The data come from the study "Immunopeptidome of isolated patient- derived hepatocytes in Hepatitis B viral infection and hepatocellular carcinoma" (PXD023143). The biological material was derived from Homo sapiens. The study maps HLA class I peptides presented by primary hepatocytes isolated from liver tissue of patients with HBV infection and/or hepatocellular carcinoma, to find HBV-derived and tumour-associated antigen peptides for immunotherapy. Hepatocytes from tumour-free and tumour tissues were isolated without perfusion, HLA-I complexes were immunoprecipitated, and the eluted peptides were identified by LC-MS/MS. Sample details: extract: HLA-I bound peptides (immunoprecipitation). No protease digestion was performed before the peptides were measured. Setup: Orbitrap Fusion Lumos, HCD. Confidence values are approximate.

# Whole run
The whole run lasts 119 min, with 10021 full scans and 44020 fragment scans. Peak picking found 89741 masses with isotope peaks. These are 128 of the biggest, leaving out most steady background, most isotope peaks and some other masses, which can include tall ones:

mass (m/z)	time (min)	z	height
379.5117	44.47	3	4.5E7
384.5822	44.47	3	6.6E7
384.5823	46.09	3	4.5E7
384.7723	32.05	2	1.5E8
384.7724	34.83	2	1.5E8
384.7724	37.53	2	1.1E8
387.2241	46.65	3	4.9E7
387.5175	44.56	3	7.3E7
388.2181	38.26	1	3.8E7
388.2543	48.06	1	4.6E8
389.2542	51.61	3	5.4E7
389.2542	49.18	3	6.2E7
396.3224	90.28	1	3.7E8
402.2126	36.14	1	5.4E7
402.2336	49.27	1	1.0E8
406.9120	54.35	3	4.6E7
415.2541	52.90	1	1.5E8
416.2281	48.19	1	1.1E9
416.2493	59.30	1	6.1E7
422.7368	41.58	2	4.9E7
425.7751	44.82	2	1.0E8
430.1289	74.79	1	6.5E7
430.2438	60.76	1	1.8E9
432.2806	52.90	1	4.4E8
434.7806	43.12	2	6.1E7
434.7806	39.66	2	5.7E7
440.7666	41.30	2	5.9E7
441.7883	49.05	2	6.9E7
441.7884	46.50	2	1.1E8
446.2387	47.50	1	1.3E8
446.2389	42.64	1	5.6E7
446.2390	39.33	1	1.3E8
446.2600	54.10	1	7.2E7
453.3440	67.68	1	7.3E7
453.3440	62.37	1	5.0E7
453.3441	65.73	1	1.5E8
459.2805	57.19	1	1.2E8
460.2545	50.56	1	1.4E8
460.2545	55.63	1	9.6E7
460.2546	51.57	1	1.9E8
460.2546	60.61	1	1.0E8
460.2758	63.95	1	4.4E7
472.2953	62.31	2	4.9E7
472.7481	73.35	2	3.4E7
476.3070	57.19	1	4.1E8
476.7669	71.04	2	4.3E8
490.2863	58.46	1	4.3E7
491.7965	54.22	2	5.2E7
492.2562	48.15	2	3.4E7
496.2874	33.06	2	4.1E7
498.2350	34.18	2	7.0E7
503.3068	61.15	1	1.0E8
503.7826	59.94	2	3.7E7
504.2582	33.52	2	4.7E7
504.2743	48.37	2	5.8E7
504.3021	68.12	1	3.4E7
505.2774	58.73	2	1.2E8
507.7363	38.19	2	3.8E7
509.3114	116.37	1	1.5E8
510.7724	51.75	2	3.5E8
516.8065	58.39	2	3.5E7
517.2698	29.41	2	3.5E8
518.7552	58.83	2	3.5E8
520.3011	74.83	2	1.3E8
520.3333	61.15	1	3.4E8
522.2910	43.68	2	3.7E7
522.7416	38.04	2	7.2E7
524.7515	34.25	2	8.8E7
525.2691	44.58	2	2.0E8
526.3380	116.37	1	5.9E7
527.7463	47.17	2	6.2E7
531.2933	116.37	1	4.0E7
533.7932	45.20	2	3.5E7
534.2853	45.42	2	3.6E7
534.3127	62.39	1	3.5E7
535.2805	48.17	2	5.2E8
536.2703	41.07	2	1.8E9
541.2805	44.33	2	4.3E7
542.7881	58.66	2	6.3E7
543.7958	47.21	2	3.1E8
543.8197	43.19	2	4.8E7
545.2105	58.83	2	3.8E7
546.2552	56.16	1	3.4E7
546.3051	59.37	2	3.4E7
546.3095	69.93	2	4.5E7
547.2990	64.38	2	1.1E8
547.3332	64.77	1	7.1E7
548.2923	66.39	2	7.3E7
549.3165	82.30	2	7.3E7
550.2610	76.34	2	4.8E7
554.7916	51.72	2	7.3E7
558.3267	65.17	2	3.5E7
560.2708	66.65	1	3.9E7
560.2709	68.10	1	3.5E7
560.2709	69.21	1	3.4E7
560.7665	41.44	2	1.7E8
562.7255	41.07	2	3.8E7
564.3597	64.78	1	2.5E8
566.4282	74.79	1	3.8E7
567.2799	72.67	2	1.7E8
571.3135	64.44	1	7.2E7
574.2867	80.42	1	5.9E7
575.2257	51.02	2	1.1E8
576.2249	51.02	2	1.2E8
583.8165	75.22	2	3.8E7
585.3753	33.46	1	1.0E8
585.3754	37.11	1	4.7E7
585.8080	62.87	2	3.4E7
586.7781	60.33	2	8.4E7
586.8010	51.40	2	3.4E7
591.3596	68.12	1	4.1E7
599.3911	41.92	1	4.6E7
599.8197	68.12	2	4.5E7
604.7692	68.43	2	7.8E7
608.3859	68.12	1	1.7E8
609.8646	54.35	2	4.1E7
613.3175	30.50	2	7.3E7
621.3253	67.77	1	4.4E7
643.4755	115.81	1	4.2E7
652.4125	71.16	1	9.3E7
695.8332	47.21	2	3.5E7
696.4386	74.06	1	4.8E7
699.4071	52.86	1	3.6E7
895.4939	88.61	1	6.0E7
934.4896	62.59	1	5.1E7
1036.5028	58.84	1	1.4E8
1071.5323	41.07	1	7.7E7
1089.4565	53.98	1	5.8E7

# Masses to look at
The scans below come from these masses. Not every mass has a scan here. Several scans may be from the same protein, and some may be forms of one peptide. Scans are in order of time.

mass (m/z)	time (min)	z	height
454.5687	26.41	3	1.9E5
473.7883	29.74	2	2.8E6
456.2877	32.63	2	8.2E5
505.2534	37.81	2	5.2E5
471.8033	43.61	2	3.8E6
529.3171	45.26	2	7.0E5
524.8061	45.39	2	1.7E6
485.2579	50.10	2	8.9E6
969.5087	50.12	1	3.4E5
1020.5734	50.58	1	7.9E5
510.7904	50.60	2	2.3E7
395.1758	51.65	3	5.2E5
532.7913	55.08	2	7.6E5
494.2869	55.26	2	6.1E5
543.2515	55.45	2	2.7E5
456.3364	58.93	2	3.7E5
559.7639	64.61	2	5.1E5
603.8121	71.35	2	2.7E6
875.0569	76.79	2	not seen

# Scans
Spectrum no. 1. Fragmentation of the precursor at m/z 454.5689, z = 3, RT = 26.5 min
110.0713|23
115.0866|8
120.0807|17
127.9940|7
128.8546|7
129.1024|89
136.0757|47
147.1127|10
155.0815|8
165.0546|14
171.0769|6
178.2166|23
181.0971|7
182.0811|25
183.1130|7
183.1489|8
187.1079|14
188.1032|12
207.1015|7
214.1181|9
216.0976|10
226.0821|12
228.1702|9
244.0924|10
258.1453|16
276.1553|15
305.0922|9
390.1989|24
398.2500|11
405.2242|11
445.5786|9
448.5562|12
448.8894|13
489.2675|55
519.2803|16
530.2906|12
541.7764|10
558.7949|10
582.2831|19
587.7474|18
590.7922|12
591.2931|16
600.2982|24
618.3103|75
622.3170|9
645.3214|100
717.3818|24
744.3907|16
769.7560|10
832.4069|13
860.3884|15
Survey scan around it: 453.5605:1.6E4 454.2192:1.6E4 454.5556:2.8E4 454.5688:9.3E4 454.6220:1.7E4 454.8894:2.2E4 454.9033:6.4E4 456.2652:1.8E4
Ion assignments: no ion series assigned
Best hit: no reliable match

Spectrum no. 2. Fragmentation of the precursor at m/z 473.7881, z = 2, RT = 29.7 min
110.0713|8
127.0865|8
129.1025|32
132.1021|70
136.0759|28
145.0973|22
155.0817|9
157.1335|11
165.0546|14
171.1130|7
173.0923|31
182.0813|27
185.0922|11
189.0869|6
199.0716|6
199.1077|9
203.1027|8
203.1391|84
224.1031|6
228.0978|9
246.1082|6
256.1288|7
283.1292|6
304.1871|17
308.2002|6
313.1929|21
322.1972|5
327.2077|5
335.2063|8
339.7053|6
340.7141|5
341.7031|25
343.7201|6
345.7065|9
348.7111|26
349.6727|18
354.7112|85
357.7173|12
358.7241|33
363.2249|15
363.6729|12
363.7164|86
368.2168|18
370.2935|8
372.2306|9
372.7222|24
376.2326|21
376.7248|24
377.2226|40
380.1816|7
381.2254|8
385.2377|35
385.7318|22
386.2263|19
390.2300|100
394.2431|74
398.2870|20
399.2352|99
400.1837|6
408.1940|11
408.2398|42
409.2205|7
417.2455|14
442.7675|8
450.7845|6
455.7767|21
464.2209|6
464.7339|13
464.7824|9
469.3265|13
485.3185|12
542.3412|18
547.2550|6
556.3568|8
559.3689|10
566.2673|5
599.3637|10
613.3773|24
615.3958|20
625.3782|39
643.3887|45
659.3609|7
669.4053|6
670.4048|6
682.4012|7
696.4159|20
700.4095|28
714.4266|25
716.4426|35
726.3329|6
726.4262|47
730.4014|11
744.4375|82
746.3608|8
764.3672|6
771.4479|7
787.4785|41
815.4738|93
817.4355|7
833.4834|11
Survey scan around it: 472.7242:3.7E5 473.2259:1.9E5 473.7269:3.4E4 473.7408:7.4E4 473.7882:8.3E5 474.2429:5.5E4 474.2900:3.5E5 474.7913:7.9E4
Ion assignments: 132.1021: y1, 203.1391: y2, 304.1871: y3, 398.2870: b3, 485.3185: b4, 542.3412: b5, 643.3887: b6, 322.1972: b6^2, 744.4375: b7, 372.7222: b7^2, 815.4738: b8, 408.2398: b8^2, 625.3782: b6-18, 313.1929: b6-18^2, 726.4262: b7-18, 363.7164: b7-18^2, 399.2352: b8-18^2, 370.2935: a3, 615.3958: a6, 716.4426: a7, 787.4785: a8, 464.7824: precursor-18^2, 228.0978: internal SGT-18, 246.1082: internal SGT
Best hit: RKISGTTAL, 0.95
Protein: CAP-Gly domain-containing linker protein 1 (CLIP1, P30622) (or a close relative)

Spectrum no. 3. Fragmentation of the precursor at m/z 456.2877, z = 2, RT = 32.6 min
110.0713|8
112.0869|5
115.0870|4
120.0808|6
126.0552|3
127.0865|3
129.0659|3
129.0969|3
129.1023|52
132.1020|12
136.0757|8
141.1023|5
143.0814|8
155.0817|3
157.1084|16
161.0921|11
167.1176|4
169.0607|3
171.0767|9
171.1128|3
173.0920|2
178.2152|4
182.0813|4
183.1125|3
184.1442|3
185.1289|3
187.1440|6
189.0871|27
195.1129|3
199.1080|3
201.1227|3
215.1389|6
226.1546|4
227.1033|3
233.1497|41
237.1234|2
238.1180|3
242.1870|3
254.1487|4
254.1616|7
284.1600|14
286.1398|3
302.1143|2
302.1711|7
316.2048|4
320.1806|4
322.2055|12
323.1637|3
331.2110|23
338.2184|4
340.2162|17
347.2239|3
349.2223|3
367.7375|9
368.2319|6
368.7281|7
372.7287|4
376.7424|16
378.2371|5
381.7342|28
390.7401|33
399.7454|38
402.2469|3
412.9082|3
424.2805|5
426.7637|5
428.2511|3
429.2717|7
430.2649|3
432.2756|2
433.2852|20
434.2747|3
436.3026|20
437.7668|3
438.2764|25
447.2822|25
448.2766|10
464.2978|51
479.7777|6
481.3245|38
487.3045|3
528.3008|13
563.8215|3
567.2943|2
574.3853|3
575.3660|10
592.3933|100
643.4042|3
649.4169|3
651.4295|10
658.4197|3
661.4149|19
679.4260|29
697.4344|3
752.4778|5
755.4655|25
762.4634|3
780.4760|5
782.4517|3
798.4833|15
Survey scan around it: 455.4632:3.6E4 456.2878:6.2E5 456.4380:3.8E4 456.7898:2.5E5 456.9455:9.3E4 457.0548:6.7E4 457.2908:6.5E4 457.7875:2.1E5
Ion assignments: 132.1020: y1, 233.1497: y2, 320.1806: y3, 448.2766: y4, 658.4197: y6, 755.4655: y7, 378.2371: y7^2, 254.1616: b2, 464.2978: b4, 592.3933: b5, 679.4260: b6, 340.2162: b6^2, 780.4760: b7, 390.7401: b7^2, 215.1389: y2-18, 302.1711: y3-18, 430.2649: y4-18, 574.3853: b5-18, 575.3660: b5-17, 661.4149: b6-18, 331.2110: b6-18^2, 762.4634: b7-18, 381.7342: b7-18^2, 436.3026: a4, 651.4295: a6, 752.4778: a7, 447.2822: precursor-18^2, 161.0921: internal ST-28, 167.1176: internal PP-28, 171.0767: internal ST-18, 189.0871: internal ST, 195.1129: internal PP, 242.1870: internal LK, 112.0869: R-17 immonium
Best hit: RPPLKSTL, 0.99
Protein: AT-rich interactive domain-containing protein 4A (ARID4A, P29374)

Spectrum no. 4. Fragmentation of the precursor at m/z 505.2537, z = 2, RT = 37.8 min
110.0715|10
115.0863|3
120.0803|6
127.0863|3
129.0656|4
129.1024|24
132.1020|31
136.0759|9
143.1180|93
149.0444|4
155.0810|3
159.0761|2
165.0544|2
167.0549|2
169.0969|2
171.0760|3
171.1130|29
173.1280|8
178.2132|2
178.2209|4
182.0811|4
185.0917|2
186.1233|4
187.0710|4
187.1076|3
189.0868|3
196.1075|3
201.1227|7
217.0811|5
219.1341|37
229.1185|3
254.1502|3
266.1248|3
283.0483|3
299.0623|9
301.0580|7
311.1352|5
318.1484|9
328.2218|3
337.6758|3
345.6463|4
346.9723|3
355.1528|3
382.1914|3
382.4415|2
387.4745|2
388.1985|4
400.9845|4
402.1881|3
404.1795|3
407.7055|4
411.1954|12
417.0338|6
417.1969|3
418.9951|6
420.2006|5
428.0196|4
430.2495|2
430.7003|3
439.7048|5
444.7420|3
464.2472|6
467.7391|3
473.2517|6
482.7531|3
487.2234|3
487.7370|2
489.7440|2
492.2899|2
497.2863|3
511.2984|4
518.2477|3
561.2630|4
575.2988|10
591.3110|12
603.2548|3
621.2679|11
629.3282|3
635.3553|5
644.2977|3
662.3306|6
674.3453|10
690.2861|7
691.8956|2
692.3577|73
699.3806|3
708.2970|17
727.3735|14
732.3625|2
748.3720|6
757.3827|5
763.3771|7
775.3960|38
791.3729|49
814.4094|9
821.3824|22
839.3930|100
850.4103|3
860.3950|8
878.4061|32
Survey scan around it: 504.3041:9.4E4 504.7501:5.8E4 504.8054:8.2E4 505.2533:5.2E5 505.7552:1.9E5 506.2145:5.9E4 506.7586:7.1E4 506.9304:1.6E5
Ion assignments: 132.1020: y1, 219.1341: y2, 591.3110: y5, 692.3577: y6, 839.3930: y7, 420.2006: y7^2, 171.1130: b2, 318.1484: b3, 575.2988: b5, 662.3306: b6, 791.3729: b7, 878.4061: b8, 439.7048: b8^2, 201.1227: y2-18, 417.1969: y4-18, 674.3453: y6-18, 337.6758: y6-18^2, 775.3960: y7-64, 821.3824: y7-18, 388.1985: y7-64^2, 411.1954: y7-18^2, 467.7391: y8-18^2, 254.1502: b3-64, 511.2984: b5-64, 727.3735: b7-64, 814.4094: b8-64, 860.3950: b8-18, 430.7003: b8-18^2, 143.1180: a2, 763.3771: a7, 850.4103: a8, 473.2517: precursor-64^2, 189.0868: internal SE-28, 217.0811: internal SE
Best hit: GLM(ox)TRSESL, 0.99
Protein: Probable E3 ubiquitin-protein ligase HERC1 (HERC1, Q15751)

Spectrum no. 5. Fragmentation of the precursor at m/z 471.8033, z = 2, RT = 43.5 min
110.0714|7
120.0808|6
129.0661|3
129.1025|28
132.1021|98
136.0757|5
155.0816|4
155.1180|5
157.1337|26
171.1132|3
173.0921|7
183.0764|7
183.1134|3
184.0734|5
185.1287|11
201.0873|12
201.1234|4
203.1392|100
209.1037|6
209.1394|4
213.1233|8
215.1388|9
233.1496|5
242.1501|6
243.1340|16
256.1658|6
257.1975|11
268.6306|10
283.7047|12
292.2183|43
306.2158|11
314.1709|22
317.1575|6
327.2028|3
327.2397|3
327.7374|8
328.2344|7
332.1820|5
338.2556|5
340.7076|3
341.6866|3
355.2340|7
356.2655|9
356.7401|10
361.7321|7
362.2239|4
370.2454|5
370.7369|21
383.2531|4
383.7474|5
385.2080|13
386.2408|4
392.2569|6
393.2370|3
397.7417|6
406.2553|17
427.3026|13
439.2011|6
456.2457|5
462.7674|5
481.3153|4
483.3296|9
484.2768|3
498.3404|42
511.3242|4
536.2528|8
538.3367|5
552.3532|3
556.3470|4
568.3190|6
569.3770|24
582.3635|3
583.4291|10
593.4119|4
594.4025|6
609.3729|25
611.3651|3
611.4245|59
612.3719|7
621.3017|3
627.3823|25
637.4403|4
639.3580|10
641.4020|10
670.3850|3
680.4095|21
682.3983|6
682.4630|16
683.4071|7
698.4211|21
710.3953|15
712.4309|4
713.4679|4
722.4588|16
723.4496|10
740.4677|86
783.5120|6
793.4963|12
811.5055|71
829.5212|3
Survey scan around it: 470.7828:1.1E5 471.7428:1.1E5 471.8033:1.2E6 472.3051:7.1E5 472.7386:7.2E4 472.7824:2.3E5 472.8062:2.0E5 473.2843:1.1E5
Ion assignments: 132.1021: y1, 203.1392: y2, 332.1820: y3, 257.1975: b2, 356.2655: b3, 427.3026: b4, 498.3404: b5, 611.4245: b6, 306.2158: b6^2, 740.4677: b7, 370.7369: b7^2, 811.5055: b8, 406.2553: b8^2, 185.1287: y2-18, 314.1709: y3-18, 338.2556: b3-18, 481.3153: b5-17, 593.4119: b6-18, 594.4025: b6-17, 722.4588: b7-18, 361.7321: b7-18^2, 362.2239: b7-17^2, 793.4963: b8-18, 397.7417: b8-17^2, 583.4291: a6, 783.5120: a8, 171.1132: internal VA, 173.0921: internal EA-28, 183.0764: internal EA-18, 201.0873: internal EA, 215.1388: internal IE-28, 242.1501: internal VAA, 243.1340: internal IE, 256.1658: internal AAI, 355.2340: internal VAAI, 370.2454: internal KVAA, 385.2080: internal AAIE
Best hit: KKVAAIEAL, 0.99
Protein: Hsc70-interacting protein (ST13, P50502) (or a close relative)

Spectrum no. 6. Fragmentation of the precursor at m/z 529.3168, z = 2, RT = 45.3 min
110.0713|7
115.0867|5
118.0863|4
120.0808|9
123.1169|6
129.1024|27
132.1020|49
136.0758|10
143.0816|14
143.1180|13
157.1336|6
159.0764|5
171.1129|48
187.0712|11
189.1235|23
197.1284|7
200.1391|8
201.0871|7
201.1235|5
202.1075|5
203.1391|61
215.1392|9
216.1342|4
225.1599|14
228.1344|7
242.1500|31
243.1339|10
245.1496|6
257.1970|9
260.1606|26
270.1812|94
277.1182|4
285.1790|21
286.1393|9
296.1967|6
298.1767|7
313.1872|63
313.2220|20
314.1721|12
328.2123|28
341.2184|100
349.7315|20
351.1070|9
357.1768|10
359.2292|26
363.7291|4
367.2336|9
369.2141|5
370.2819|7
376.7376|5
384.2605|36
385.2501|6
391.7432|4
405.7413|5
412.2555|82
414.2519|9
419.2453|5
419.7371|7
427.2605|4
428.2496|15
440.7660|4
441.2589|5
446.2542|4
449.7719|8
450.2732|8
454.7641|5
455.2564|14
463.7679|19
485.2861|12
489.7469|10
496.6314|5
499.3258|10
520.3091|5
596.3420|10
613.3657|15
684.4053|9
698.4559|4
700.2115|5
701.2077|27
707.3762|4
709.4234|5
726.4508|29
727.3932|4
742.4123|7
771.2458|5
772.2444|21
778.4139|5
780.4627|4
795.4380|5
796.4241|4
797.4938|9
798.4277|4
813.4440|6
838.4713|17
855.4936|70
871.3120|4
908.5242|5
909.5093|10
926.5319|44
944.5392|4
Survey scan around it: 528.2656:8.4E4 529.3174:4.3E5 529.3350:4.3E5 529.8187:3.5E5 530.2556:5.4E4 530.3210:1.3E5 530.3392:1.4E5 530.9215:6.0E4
Ion assignments: 132.1020: y1, 203.1391: y2, 257.1970: b2, 370.2819: b3, 499.3258: b4, 613.3657: b5, 726.4508: b6, 363.7291: b6^2, 855.4936: b7, 428.2496: b7^2, 926.5319: b8, 463.7679: b8^2, 314.1721: y3-18, 596.3420: b5-17, 709.4234: b6-17, 838.4713: b7-17, 419.2453: b7-18^2, 419.7371: b7-17^2, 908.5242: b8-18, 909.5093: b8-17, 454.7641: b8-18^2, 455.2564: b8-17^2, 698.4559: a6, 520.3091: precursor-18^2, 357.1768: internal IEN
Best hit: KKIENLEAL, 0.99
Protein: Protein phosphatase 1 regulatory subunit 7 (PPP1R7, Q15435)

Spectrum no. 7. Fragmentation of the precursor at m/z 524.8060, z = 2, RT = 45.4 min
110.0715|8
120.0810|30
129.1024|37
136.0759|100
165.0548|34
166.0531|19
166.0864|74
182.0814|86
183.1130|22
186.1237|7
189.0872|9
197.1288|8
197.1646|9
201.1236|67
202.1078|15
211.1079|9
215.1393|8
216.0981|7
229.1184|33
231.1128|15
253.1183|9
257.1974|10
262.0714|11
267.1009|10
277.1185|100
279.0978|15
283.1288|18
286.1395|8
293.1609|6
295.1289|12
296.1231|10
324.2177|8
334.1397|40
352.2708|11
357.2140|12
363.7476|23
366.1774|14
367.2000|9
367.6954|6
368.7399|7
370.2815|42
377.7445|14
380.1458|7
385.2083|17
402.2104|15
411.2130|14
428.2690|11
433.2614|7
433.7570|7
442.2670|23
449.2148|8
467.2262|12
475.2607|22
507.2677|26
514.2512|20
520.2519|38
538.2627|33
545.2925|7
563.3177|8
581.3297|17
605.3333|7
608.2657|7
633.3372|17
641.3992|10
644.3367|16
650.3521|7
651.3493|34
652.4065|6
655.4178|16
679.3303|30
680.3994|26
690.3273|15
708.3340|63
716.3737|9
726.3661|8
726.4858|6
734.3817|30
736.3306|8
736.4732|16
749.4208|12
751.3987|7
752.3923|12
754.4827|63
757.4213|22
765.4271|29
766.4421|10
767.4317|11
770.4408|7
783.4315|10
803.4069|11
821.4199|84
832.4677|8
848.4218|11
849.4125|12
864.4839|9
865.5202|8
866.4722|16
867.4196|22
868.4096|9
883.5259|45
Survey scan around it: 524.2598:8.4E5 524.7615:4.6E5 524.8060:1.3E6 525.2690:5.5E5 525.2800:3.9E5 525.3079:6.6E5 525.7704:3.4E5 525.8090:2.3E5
Ion assignments: 166.0864: y1, 295.1289: y2, 679.3303: y6, 257.1974: b2, 370.2815: b3, 655.4178: b6, 754.4827: b7, 377.7445: b7^2, 883.5259: b8, 442.2670: b8^2, 277.1185: y2-18, 352.2708: b3-18, 736.4732: b7-18, 368.7399: b7-18^2, 865.5202: b8-18, 433.2614: b8-18^2, 433.7570: b8-17^2, 726.4858: a7, 286.1395: internal PST, 385.2083: internal PSTV, 514.2512: internal PSTVE, 120.0810: F immonium
Best hit: KKIPSTVEF, 0.99
Protein: Golgin-45 (BLZF1, Q9H2G9)
Apparently also in the isolation window: EVHTALTNY/2 at m/z 524.26, with 182.0814: y1, 229.1184: b2, 296.1231: y2, 366.1774: b3, 467.2262: b4, 538.2627: b5, 651.3493: b6, 752.3923: b7

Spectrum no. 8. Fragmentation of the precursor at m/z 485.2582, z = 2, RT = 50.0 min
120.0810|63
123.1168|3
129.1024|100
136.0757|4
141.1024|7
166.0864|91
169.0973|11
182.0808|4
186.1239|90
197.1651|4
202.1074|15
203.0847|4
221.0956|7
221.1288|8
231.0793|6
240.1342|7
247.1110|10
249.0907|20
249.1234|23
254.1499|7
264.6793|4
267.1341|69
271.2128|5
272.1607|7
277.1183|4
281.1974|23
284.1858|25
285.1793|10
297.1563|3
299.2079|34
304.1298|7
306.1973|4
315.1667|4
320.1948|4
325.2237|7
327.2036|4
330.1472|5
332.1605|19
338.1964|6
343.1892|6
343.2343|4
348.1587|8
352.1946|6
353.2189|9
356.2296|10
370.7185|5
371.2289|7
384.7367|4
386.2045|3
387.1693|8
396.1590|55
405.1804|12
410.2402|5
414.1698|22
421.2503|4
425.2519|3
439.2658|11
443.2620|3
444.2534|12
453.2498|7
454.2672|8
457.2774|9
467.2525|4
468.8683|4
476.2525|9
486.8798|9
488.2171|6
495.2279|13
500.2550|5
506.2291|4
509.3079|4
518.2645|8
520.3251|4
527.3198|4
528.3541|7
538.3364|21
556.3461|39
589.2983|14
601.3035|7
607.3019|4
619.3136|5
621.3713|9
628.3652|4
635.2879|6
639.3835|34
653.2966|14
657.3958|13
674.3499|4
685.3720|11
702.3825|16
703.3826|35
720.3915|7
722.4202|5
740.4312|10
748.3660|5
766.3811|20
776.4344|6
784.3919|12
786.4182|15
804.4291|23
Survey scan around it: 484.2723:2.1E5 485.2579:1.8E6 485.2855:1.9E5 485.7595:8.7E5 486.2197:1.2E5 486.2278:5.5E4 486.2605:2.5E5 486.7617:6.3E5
Ion assignments: 166.0864: y1, 267.1341: y2, 414.1698: y3, 784.3919: y7, 186.1239: b2, 299.2079: b3, 356.2296: b4, 457.2774: b5, 556.3461: b6, 703.3826: b7, 352.1946: b7^2, 804.4291: b8, 249.1234: y2-18, 396.1590: y3-18, 495.2279: y4-18, 653.2966: y6-18, 720.3915: y7-64, 766.3811: y7-18, 169.0973: b2-17, 281.1974: b3-18, 439.2658: b5-18, 538.3364: b6-18, 639.3835: b7-64, 685.3720: b7-18, 343.1892: b7-18^2, 740.4312: b8-64, 786.4182: b8-18, 271.2128: a3, 528.3541: a6, 776.4344: a8, 476.2525: precursor-18^2, 221.0956: internal M(ox)T-28, 231.0793: internal M(ox)T-18, 247.1110: internal VM(ox), 249.0907: internal M(ox)T, 254.1499: internal IGT-18, 272.1607: internal IGT, 330.1472: internal TVM(ox)-18, 348.1587: internal TVM(ox), 371.2289: internal IGTV, 405.1804: internal GTVM(ox), 120.0810: F immonium
Best hit: GKIGTVM(ox)TF, 0.99
Protein: D-dopachrome decarboxylase (DDT, P30046)

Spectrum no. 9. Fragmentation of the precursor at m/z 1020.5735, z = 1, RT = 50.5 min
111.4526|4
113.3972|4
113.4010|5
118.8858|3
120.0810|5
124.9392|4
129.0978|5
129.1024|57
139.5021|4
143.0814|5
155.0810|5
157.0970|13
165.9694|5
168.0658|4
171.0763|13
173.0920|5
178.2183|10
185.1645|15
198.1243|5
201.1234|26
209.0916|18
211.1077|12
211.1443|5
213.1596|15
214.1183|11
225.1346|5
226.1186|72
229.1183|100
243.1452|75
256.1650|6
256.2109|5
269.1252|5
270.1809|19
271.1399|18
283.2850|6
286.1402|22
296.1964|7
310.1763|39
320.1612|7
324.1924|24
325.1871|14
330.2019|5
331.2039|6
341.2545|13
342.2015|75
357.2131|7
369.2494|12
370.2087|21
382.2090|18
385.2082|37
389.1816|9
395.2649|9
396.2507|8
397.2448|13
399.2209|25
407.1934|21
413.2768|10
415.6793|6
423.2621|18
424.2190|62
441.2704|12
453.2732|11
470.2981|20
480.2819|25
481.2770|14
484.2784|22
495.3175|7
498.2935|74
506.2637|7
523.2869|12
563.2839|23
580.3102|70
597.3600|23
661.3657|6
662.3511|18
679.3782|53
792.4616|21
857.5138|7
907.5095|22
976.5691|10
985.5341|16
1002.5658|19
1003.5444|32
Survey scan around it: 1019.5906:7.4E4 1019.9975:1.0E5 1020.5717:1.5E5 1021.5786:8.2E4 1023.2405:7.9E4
Ion assignments: 310.1763: y2, 424.2190: y3, 523.2869: y4, 580.3102: y5, 679.3782: y6, 792.4616: y7, 229.1183: b2, 342.2015: b3, 441.2704: b4, 498.2935: b5, 597.3600: b6, 506.2637: y4-17, 563.2839: y5-17, 662.3511: y6-17, 423.2621: b4-18, 480.2819: b5-18, 201.1234: a2, 413.2768: a4, 470.2981: a5, 1002.5658: precursor-18, 1003.5444: precursor-17, 129.1024: internal VG-28, 157.0970: internal VG, 185.1645: internal VI-28, 213.1596: internal VI, 214.1183: internal VN, 243.1452: internal NK, 256.1650: internal VGV, 270.1809: internal IVG, 271.1399: internal GVN, 369.2494: internal VIVG, 370.2087: internal VGVN
Best hit: EVIVGVNKY, 0.99
Protein: Methylmalonyl-CoA mutase, mitochondrial (MMUT, P22033)

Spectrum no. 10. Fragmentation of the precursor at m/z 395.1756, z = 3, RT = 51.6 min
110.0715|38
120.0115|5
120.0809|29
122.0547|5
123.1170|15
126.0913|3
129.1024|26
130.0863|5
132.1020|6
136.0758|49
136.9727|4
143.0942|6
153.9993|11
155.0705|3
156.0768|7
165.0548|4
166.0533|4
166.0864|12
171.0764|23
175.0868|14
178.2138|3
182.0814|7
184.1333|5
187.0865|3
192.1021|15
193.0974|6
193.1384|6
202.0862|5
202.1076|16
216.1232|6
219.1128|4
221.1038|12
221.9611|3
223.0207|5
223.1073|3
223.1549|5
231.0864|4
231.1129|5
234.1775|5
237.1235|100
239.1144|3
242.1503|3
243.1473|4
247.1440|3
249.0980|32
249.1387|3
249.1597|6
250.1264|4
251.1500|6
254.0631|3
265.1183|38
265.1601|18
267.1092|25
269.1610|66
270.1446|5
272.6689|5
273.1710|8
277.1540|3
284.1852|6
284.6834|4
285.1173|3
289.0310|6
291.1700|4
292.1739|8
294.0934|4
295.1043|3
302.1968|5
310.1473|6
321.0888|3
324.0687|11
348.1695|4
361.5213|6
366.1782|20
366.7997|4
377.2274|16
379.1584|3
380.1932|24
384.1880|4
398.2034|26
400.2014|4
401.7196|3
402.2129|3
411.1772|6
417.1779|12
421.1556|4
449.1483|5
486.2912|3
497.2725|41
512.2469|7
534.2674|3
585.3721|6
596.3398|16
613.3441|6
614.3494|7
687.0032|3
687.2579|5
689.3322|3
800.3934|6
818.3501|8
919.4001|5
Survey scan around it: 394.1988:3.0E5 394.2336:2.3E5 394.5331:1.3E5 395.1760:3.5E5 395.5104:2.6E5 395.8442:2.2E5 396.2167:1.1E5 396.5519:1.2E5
Ion assignments: no ion series assigned
Best hit: unknown

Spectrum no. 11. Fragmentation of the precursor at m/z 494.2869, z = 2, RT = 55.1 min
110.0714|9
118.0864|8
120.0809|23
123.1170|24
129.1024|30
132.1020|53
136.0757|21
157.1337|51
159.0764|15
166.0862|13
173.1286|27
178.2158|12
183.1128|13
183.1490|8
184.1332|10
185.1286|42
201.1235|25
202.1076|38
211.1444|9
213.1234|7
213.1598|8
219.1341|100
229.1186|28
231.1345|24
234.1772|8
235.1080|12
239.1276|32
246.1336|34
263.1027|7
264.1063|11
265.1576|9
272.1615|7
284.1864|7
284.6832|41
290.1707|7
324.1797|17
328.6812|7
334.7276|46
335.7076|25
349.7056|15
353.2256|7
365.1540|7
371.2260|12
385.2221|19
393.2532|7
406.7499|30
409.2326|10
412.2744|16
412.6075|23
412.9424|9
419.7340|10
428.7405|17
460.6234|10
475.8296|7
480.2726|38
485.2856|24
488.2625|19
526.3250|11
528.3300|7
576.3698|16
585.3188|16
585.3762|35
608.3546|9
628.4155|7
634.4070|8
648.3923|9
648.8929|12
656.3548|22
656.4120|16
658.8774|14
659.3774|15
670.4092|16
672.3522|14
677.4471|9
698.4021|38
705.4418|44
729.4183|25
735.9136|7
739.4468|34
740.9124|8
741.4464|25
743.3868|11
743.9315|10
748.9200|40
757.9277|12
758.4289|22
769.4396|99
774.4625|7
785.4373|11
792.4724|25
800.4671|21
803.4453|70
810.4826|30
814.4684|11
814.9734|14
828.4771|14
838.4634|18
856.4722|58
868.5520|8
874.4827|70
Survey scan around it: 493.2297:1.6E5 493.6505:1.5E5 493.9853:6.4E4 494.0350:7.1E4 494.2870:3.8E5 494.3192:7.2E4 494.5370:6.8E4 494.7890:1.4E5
Ion assignments: 132.1020: y1, 219.1341: y2, 290.1707: y3, 656.4120: y6, 803.4453: y7, 874.4827: y8, 185.1286: b2, 488.2625: b4, 585.3188: b5, 698.4021: b6, 349.7056: b6^2, 769.4396: b7, 385.2221: b7^2, 856.4722: b8, 428.7405: b8^2, 201.1235: y2-18, 272.1615: y3-18, 739.4468: y7-64, 785.4373: y7-18, 810.4826: y8-64, 634.4070: b6-64, 705.4418: b7-64, 792.4724: b8-64, 838.4634: b8-18, 419.7340: b8-18^2, 157.1337: a2, 670.4092: a6, 741.4464: a7, 828.4771: a8, 485.2856: precursor-18^2
Best hit: LAM(ox)RPLASL, 0.99
Protein: ATP-binding cassette sub-family F member 3 (ABCF3, Q9NUQ8)

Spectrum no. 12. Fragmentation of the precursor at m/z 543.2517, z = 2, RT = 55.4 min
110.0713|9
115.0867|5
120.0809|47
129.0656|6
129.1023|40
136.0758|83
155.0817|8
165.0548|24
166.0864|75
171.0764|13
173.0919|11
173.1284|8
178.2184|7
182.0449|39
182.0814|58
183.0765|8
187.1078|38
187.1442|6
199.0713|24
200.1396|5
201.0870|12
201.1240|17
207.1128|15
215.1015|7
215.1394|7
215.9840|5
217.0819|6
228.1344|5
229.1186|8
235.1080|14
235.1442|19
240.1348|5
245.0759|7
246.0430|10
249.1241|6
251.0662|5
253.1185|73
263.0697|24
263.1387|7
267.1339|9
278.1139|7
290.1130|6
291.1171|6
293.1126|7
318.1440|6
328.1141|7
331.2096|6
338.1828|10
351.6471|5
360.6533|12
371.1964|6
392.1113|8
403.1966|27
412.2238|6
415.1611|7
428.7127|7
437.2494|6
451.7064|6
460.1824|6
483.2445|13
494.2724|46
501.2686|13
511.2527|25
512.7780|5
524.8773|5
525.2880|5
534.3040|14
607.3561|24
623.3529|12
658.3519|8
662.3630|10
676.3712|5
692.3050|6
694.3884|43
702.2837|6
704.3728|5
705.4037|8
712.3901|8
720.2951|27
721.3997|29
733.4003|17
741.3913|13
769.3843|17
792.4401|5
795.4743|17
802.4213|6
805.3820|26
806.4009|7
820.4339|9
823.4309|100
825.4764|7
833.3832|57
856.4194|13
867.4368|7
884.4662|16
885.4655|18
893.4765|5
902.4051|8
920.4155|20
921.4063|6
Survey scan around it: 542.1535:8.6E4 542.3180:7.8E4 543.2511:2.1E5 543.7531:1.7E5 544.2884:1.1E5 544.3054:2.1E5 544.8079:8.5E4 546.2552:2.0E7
Ion assignments: 166.0864: y1, 253.1185: y2, 623.3529: y5, 694.3884: y6, 823.4309: y7, 412.2238: y7^2, 263.0697: b2, 392.1113: b3, 720.2951: b6, 360.6533: b6^2, 833.3832: b7, 920.4155: b8, 235.1080: y2-18, 806.4009: y7-17, 199.0713: b2-64, 328.1141: b3-64, 702.2837: b6-18, 351.6471: b6-18^2, 769.3843: b7-64, 856.4194: b8-64, 902.4051: b8-18, 451.7064: b8-18^2, 692.3050: a6, 511.2527: precursor-64^2, 120.0809: F immonium
Best hit: DM(ox)EARTISF, 0.99
Protein: Probable E3 ubiquitin-protein ligase HERC1 (HERC1, Q15751)
Apparently also in the isolation window: EAYNLGVRY/2 at m/z 542.78, with 182.0814: y1, 201.0870: b2, 338.1828: y2, 437.2494: y3, 494.2724: y4, 607.3561: y5, 721.3997: y6, 884.4662: y7

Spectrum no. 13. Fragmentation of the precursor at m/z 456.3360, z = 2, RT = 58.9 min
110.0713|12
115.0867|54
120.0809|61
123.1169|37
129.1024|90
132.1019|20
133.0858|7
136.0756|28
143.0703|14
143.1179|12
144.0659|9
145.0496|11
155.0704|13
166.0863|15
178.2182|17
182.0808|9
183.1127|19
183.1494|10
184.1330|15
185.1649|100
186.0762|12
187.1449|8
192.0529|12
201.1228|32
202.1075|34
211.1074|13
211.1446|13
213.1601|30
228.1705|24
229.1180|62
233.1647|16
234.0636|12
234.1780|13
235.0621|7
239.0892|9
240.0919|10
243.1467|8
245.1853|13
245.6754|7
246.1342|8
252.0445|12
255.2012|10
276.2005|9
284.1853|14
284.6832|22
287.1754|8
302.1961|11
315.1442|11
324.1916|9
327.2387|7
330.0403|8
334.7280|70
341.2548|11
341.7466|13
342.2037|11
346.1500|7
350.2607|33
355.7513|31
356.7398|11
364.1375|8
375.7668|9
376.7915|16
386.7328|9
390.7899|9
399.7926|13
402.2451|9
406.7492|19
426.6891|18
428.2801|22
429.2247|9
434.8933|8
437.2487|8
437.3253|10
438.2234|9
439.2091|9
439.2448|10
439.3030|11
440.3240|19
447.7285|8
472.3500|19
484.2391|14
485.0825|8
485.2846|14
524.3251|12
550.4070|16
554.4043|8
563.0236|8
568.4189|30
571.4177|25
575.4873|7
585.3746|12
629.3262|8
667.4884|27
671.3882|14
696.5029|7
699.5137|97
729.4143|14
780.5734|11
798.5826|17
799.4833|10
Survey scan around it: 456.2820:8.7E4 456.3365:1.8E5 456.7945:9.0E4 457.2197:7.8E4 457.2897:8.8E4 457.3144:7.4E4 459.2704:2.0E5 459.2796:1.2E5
Ion assignments: 132.1019: y1, 245.1853: y2, 472.3500: y4, 571.4177: y5, 699.5137: y6, 350.2607: y6^2, 798.5826: y7, 399.7926: y7^2, 213.1601: b2, 341.2548: b3, 440.3240: b4, 568.4189: b5, 667.4884: b6, 780.5734: b7, 390.7899: b7^2, 341.7466: y6-17^2, 550.4070: b5-18, 276.2005: b5-17^2, 185.1649: a2, 327.2387: internal VKV
Best hit: LVKVKVLL, 0.99
Protein: AT-rich interactive domain-containing protein 4A (ARID4A, P29374)

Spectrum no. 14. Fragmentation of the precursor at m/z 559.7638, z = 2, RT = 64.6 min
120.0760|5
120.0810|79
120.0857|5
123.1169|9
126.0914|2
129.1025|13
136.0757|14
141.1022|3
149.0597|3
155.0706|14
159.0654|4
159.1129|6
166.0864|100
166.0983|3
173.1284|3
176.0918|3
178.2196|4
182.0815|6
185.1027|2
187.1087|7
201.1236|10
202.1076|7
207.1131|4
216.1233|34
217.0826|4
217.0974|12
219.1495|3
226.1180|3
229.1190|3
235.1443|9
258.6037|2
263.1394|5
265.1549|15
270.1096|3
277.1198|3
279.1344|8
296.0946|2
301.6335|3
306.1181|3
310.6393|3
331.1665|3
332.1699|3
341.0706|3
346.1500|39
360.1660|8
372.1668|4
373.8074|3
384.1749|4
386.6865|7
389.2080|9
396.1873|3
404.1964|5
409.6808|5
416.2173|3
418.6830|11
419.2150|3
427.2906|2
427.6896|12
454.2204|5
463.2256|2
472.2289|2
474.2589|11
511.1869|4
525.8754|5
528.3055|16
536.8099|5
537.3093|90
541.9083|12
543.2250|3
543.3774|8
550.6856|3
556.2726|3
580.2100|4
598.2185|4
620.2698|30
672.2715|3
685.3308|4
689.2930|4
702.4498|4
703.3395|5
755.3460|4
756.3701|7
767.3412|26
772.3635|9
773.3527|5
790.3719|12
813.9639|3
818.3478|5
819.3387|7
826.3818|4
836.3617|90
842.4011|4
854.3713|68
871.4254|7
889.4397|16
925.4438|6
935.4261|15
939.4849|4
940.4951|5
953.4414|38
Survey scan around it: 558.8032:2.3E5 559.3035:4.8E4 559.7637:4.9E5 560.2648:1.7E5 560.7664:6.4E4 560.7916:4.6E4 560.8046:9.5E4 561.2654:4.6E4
Ion assignments: 166.0864: y1, 265.1549: y2, 404.1964: b3, 620.2698: b5, 310.6393: b5^2, 767.3412: b6, 384.1749: b6^2, 854.3713: b7, 427.6896: b7^2, 953.4414: b8, 556.2726: b5-64, 301.6335: b5-18^2, 703.3395: b6-64, 790.3719: b7-64, 836.3617: b7-18, 418.6830: b7-18^2, 889.4397: b8-64, 935.4261: b8-18, 826.3818: a7, 925.4438: a8, 159.1129: internal SV-28, 187.1087: internal SV, 217.0826: internal SE, 277.1198: internal EF, 511.1869: internal M(ox)SEF, 120.0810: F immonium
Best hit: KQM(ox)SEFSVF, 0.99
Protein: Toll-like receptor 4 (TLR4, O00206)

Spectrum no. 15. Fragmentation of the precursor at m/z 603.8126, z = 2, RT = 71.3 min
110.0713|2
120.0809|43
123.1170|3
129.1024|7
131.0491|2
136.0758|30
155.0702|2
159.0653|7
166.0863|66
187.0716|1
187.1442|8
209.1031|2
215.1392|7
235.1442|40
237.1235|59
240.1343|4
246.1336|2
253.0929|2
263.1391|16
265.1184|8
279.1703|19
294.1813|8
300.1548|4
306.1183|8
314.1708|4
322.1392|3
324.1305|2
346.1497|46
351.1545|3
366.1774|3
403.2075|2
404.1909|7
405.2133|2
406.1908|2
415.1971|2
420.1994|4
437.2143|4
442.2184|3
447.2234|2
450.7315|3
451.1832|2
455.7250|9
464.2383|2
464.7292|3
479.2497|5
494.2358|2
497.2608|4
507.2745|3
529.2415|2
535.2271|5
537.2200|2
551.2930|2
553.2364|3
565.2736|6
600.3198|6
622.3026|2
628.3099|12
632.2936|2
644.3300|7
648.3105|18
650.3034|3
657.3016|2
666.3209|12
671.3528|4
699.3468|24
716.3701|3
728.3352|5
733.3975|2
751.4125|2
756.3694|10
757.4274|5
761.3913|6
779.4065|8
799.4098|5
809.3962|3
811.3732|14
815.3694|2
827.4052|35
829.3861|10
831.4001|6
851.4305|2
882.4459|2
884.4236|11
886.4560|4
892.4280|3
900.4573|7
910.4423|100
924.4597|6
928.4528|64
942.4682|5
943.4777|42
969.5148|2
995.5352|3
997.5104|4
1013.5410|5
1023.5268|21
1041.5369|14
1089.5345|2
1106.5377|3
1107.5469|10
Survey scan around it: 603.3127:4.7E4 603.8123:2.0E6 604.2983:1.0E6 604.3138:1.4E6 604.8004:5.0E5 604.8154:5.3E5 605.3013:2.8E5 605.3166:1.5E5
Ion assignments: 166.0863: y1, 279.1703: y2, 716.3701: y7, 831.4001: y8, 1107.5469: y10, 263.1391: b2, 628.3099: b5, 699.3468: b6, 756.3694: b7, 827.4052: b8, 928.4528: b9, 464.7292: b9^2, 1041.5369: b10, 1089.5345: y10-18, 809.3962: b8-18, 910.4423: b9-18, 455.7250: b9-18^2, 1023.5268: b10-18, 235.1442: a2, 671.3528: a6, 799.4098: a8, 900.4573: a9, 1013.5410: a10, 187.1442: internal TL-28, 209.1031: internal HA, 215.1392: internal TL, 253.0929: internal DH, 324.1305: internal DHA, 366.1774: internal LDH, 437.2143: internal LDHA, 529.2415: internal YLDH, 110.0713: H immonium, 120.0809: F immonium, 136.0758: Y immonium
Best hit: VYLDHAGATLF, 0.99
Protein: Molybdenum cofactor sulfurase (MOCOS, Q96EN8)

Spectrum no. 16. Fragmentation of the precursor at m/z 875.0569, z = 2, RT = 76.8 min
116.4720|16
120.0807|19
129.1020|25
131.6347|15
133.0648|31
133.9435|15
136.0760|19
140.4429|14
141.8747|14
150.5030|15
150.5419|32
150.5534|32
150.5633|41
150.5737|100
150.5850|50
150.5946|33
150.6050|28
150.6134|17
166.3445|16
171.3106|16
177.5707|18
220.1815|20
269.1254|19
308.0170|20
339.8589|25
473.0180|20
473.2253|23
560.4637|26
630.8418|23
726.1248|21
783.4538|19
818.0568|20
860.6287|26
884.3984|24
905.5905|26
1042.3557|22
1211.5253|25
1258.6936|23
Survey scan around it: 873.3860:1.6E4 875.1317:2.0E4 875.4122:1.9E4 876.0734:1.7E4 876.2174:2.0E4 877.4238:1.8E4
Ion assignments: no ion series assigned
Best hit: unassigned

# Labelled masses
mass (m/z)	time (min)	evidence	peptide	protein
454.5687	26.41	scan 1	not assigned	-
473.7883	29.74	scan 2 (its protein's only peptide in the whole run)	RKISGTTAL	CLIP1 (or a close relative) (rests on one peptide)
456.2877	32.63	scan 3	RPPLKSTL	ARID4A
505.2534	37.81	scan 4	GLM(ox)TRSESL	HERC1
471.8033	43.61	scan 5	KKVAAIEAL	ST13 (or a close relative)
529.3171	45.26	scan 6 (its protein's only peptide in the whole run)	KKIENLEAL	PPP1R7 (rests on one peptide)
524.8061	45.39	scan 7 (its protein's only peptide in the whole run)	KKIPSTVEF	BLZF1 (rests on one peptide)
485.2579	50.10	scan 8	GKIGTVM(ox)TF	DDT
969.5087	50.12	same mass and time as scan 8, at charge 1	GKIGTVM(ox)TF	DDT
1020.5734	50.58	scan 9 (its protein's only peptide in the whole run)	EVIVGVNKY	MMUT (rests on one peptide)
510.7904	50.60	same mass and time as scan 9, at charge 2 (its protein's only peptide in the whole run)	EVIVGVNKY	MMUT (rests on one peptide)
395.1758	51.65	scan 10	not assigned	-
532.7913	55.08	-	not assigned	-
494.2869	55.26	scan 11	LAM(ox)RPLASL	ABCF3
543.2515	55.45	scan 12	DM(ox)EARTISF	HERC1
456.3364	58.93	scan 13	LVKVKVLL	ARID4A
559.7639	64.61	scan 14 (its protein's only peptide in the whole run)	KQM(ox)SEFSVF	TLR4 (rests on one peptide)
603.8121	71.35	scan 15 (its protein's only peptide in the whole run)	VYLDHAGATLF	MOCOS (rests on one peptide)
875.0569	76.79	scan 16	not assigned	-

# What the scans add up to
- Scans 3 and 13: 2 peptides of AT-rich interactive domain-containing protein 4A (ARID4A, P29374). These scans cover residues 35-42 and 668-675 of its 1257 residues.
- Scans 4 and 12: 2 peptides of Probable E3 ubiquitin-protein ligase HERC1 (HERC1, Q15751). These scans cover residues 1484-1492 and 2142-2150 of its 4861 residues.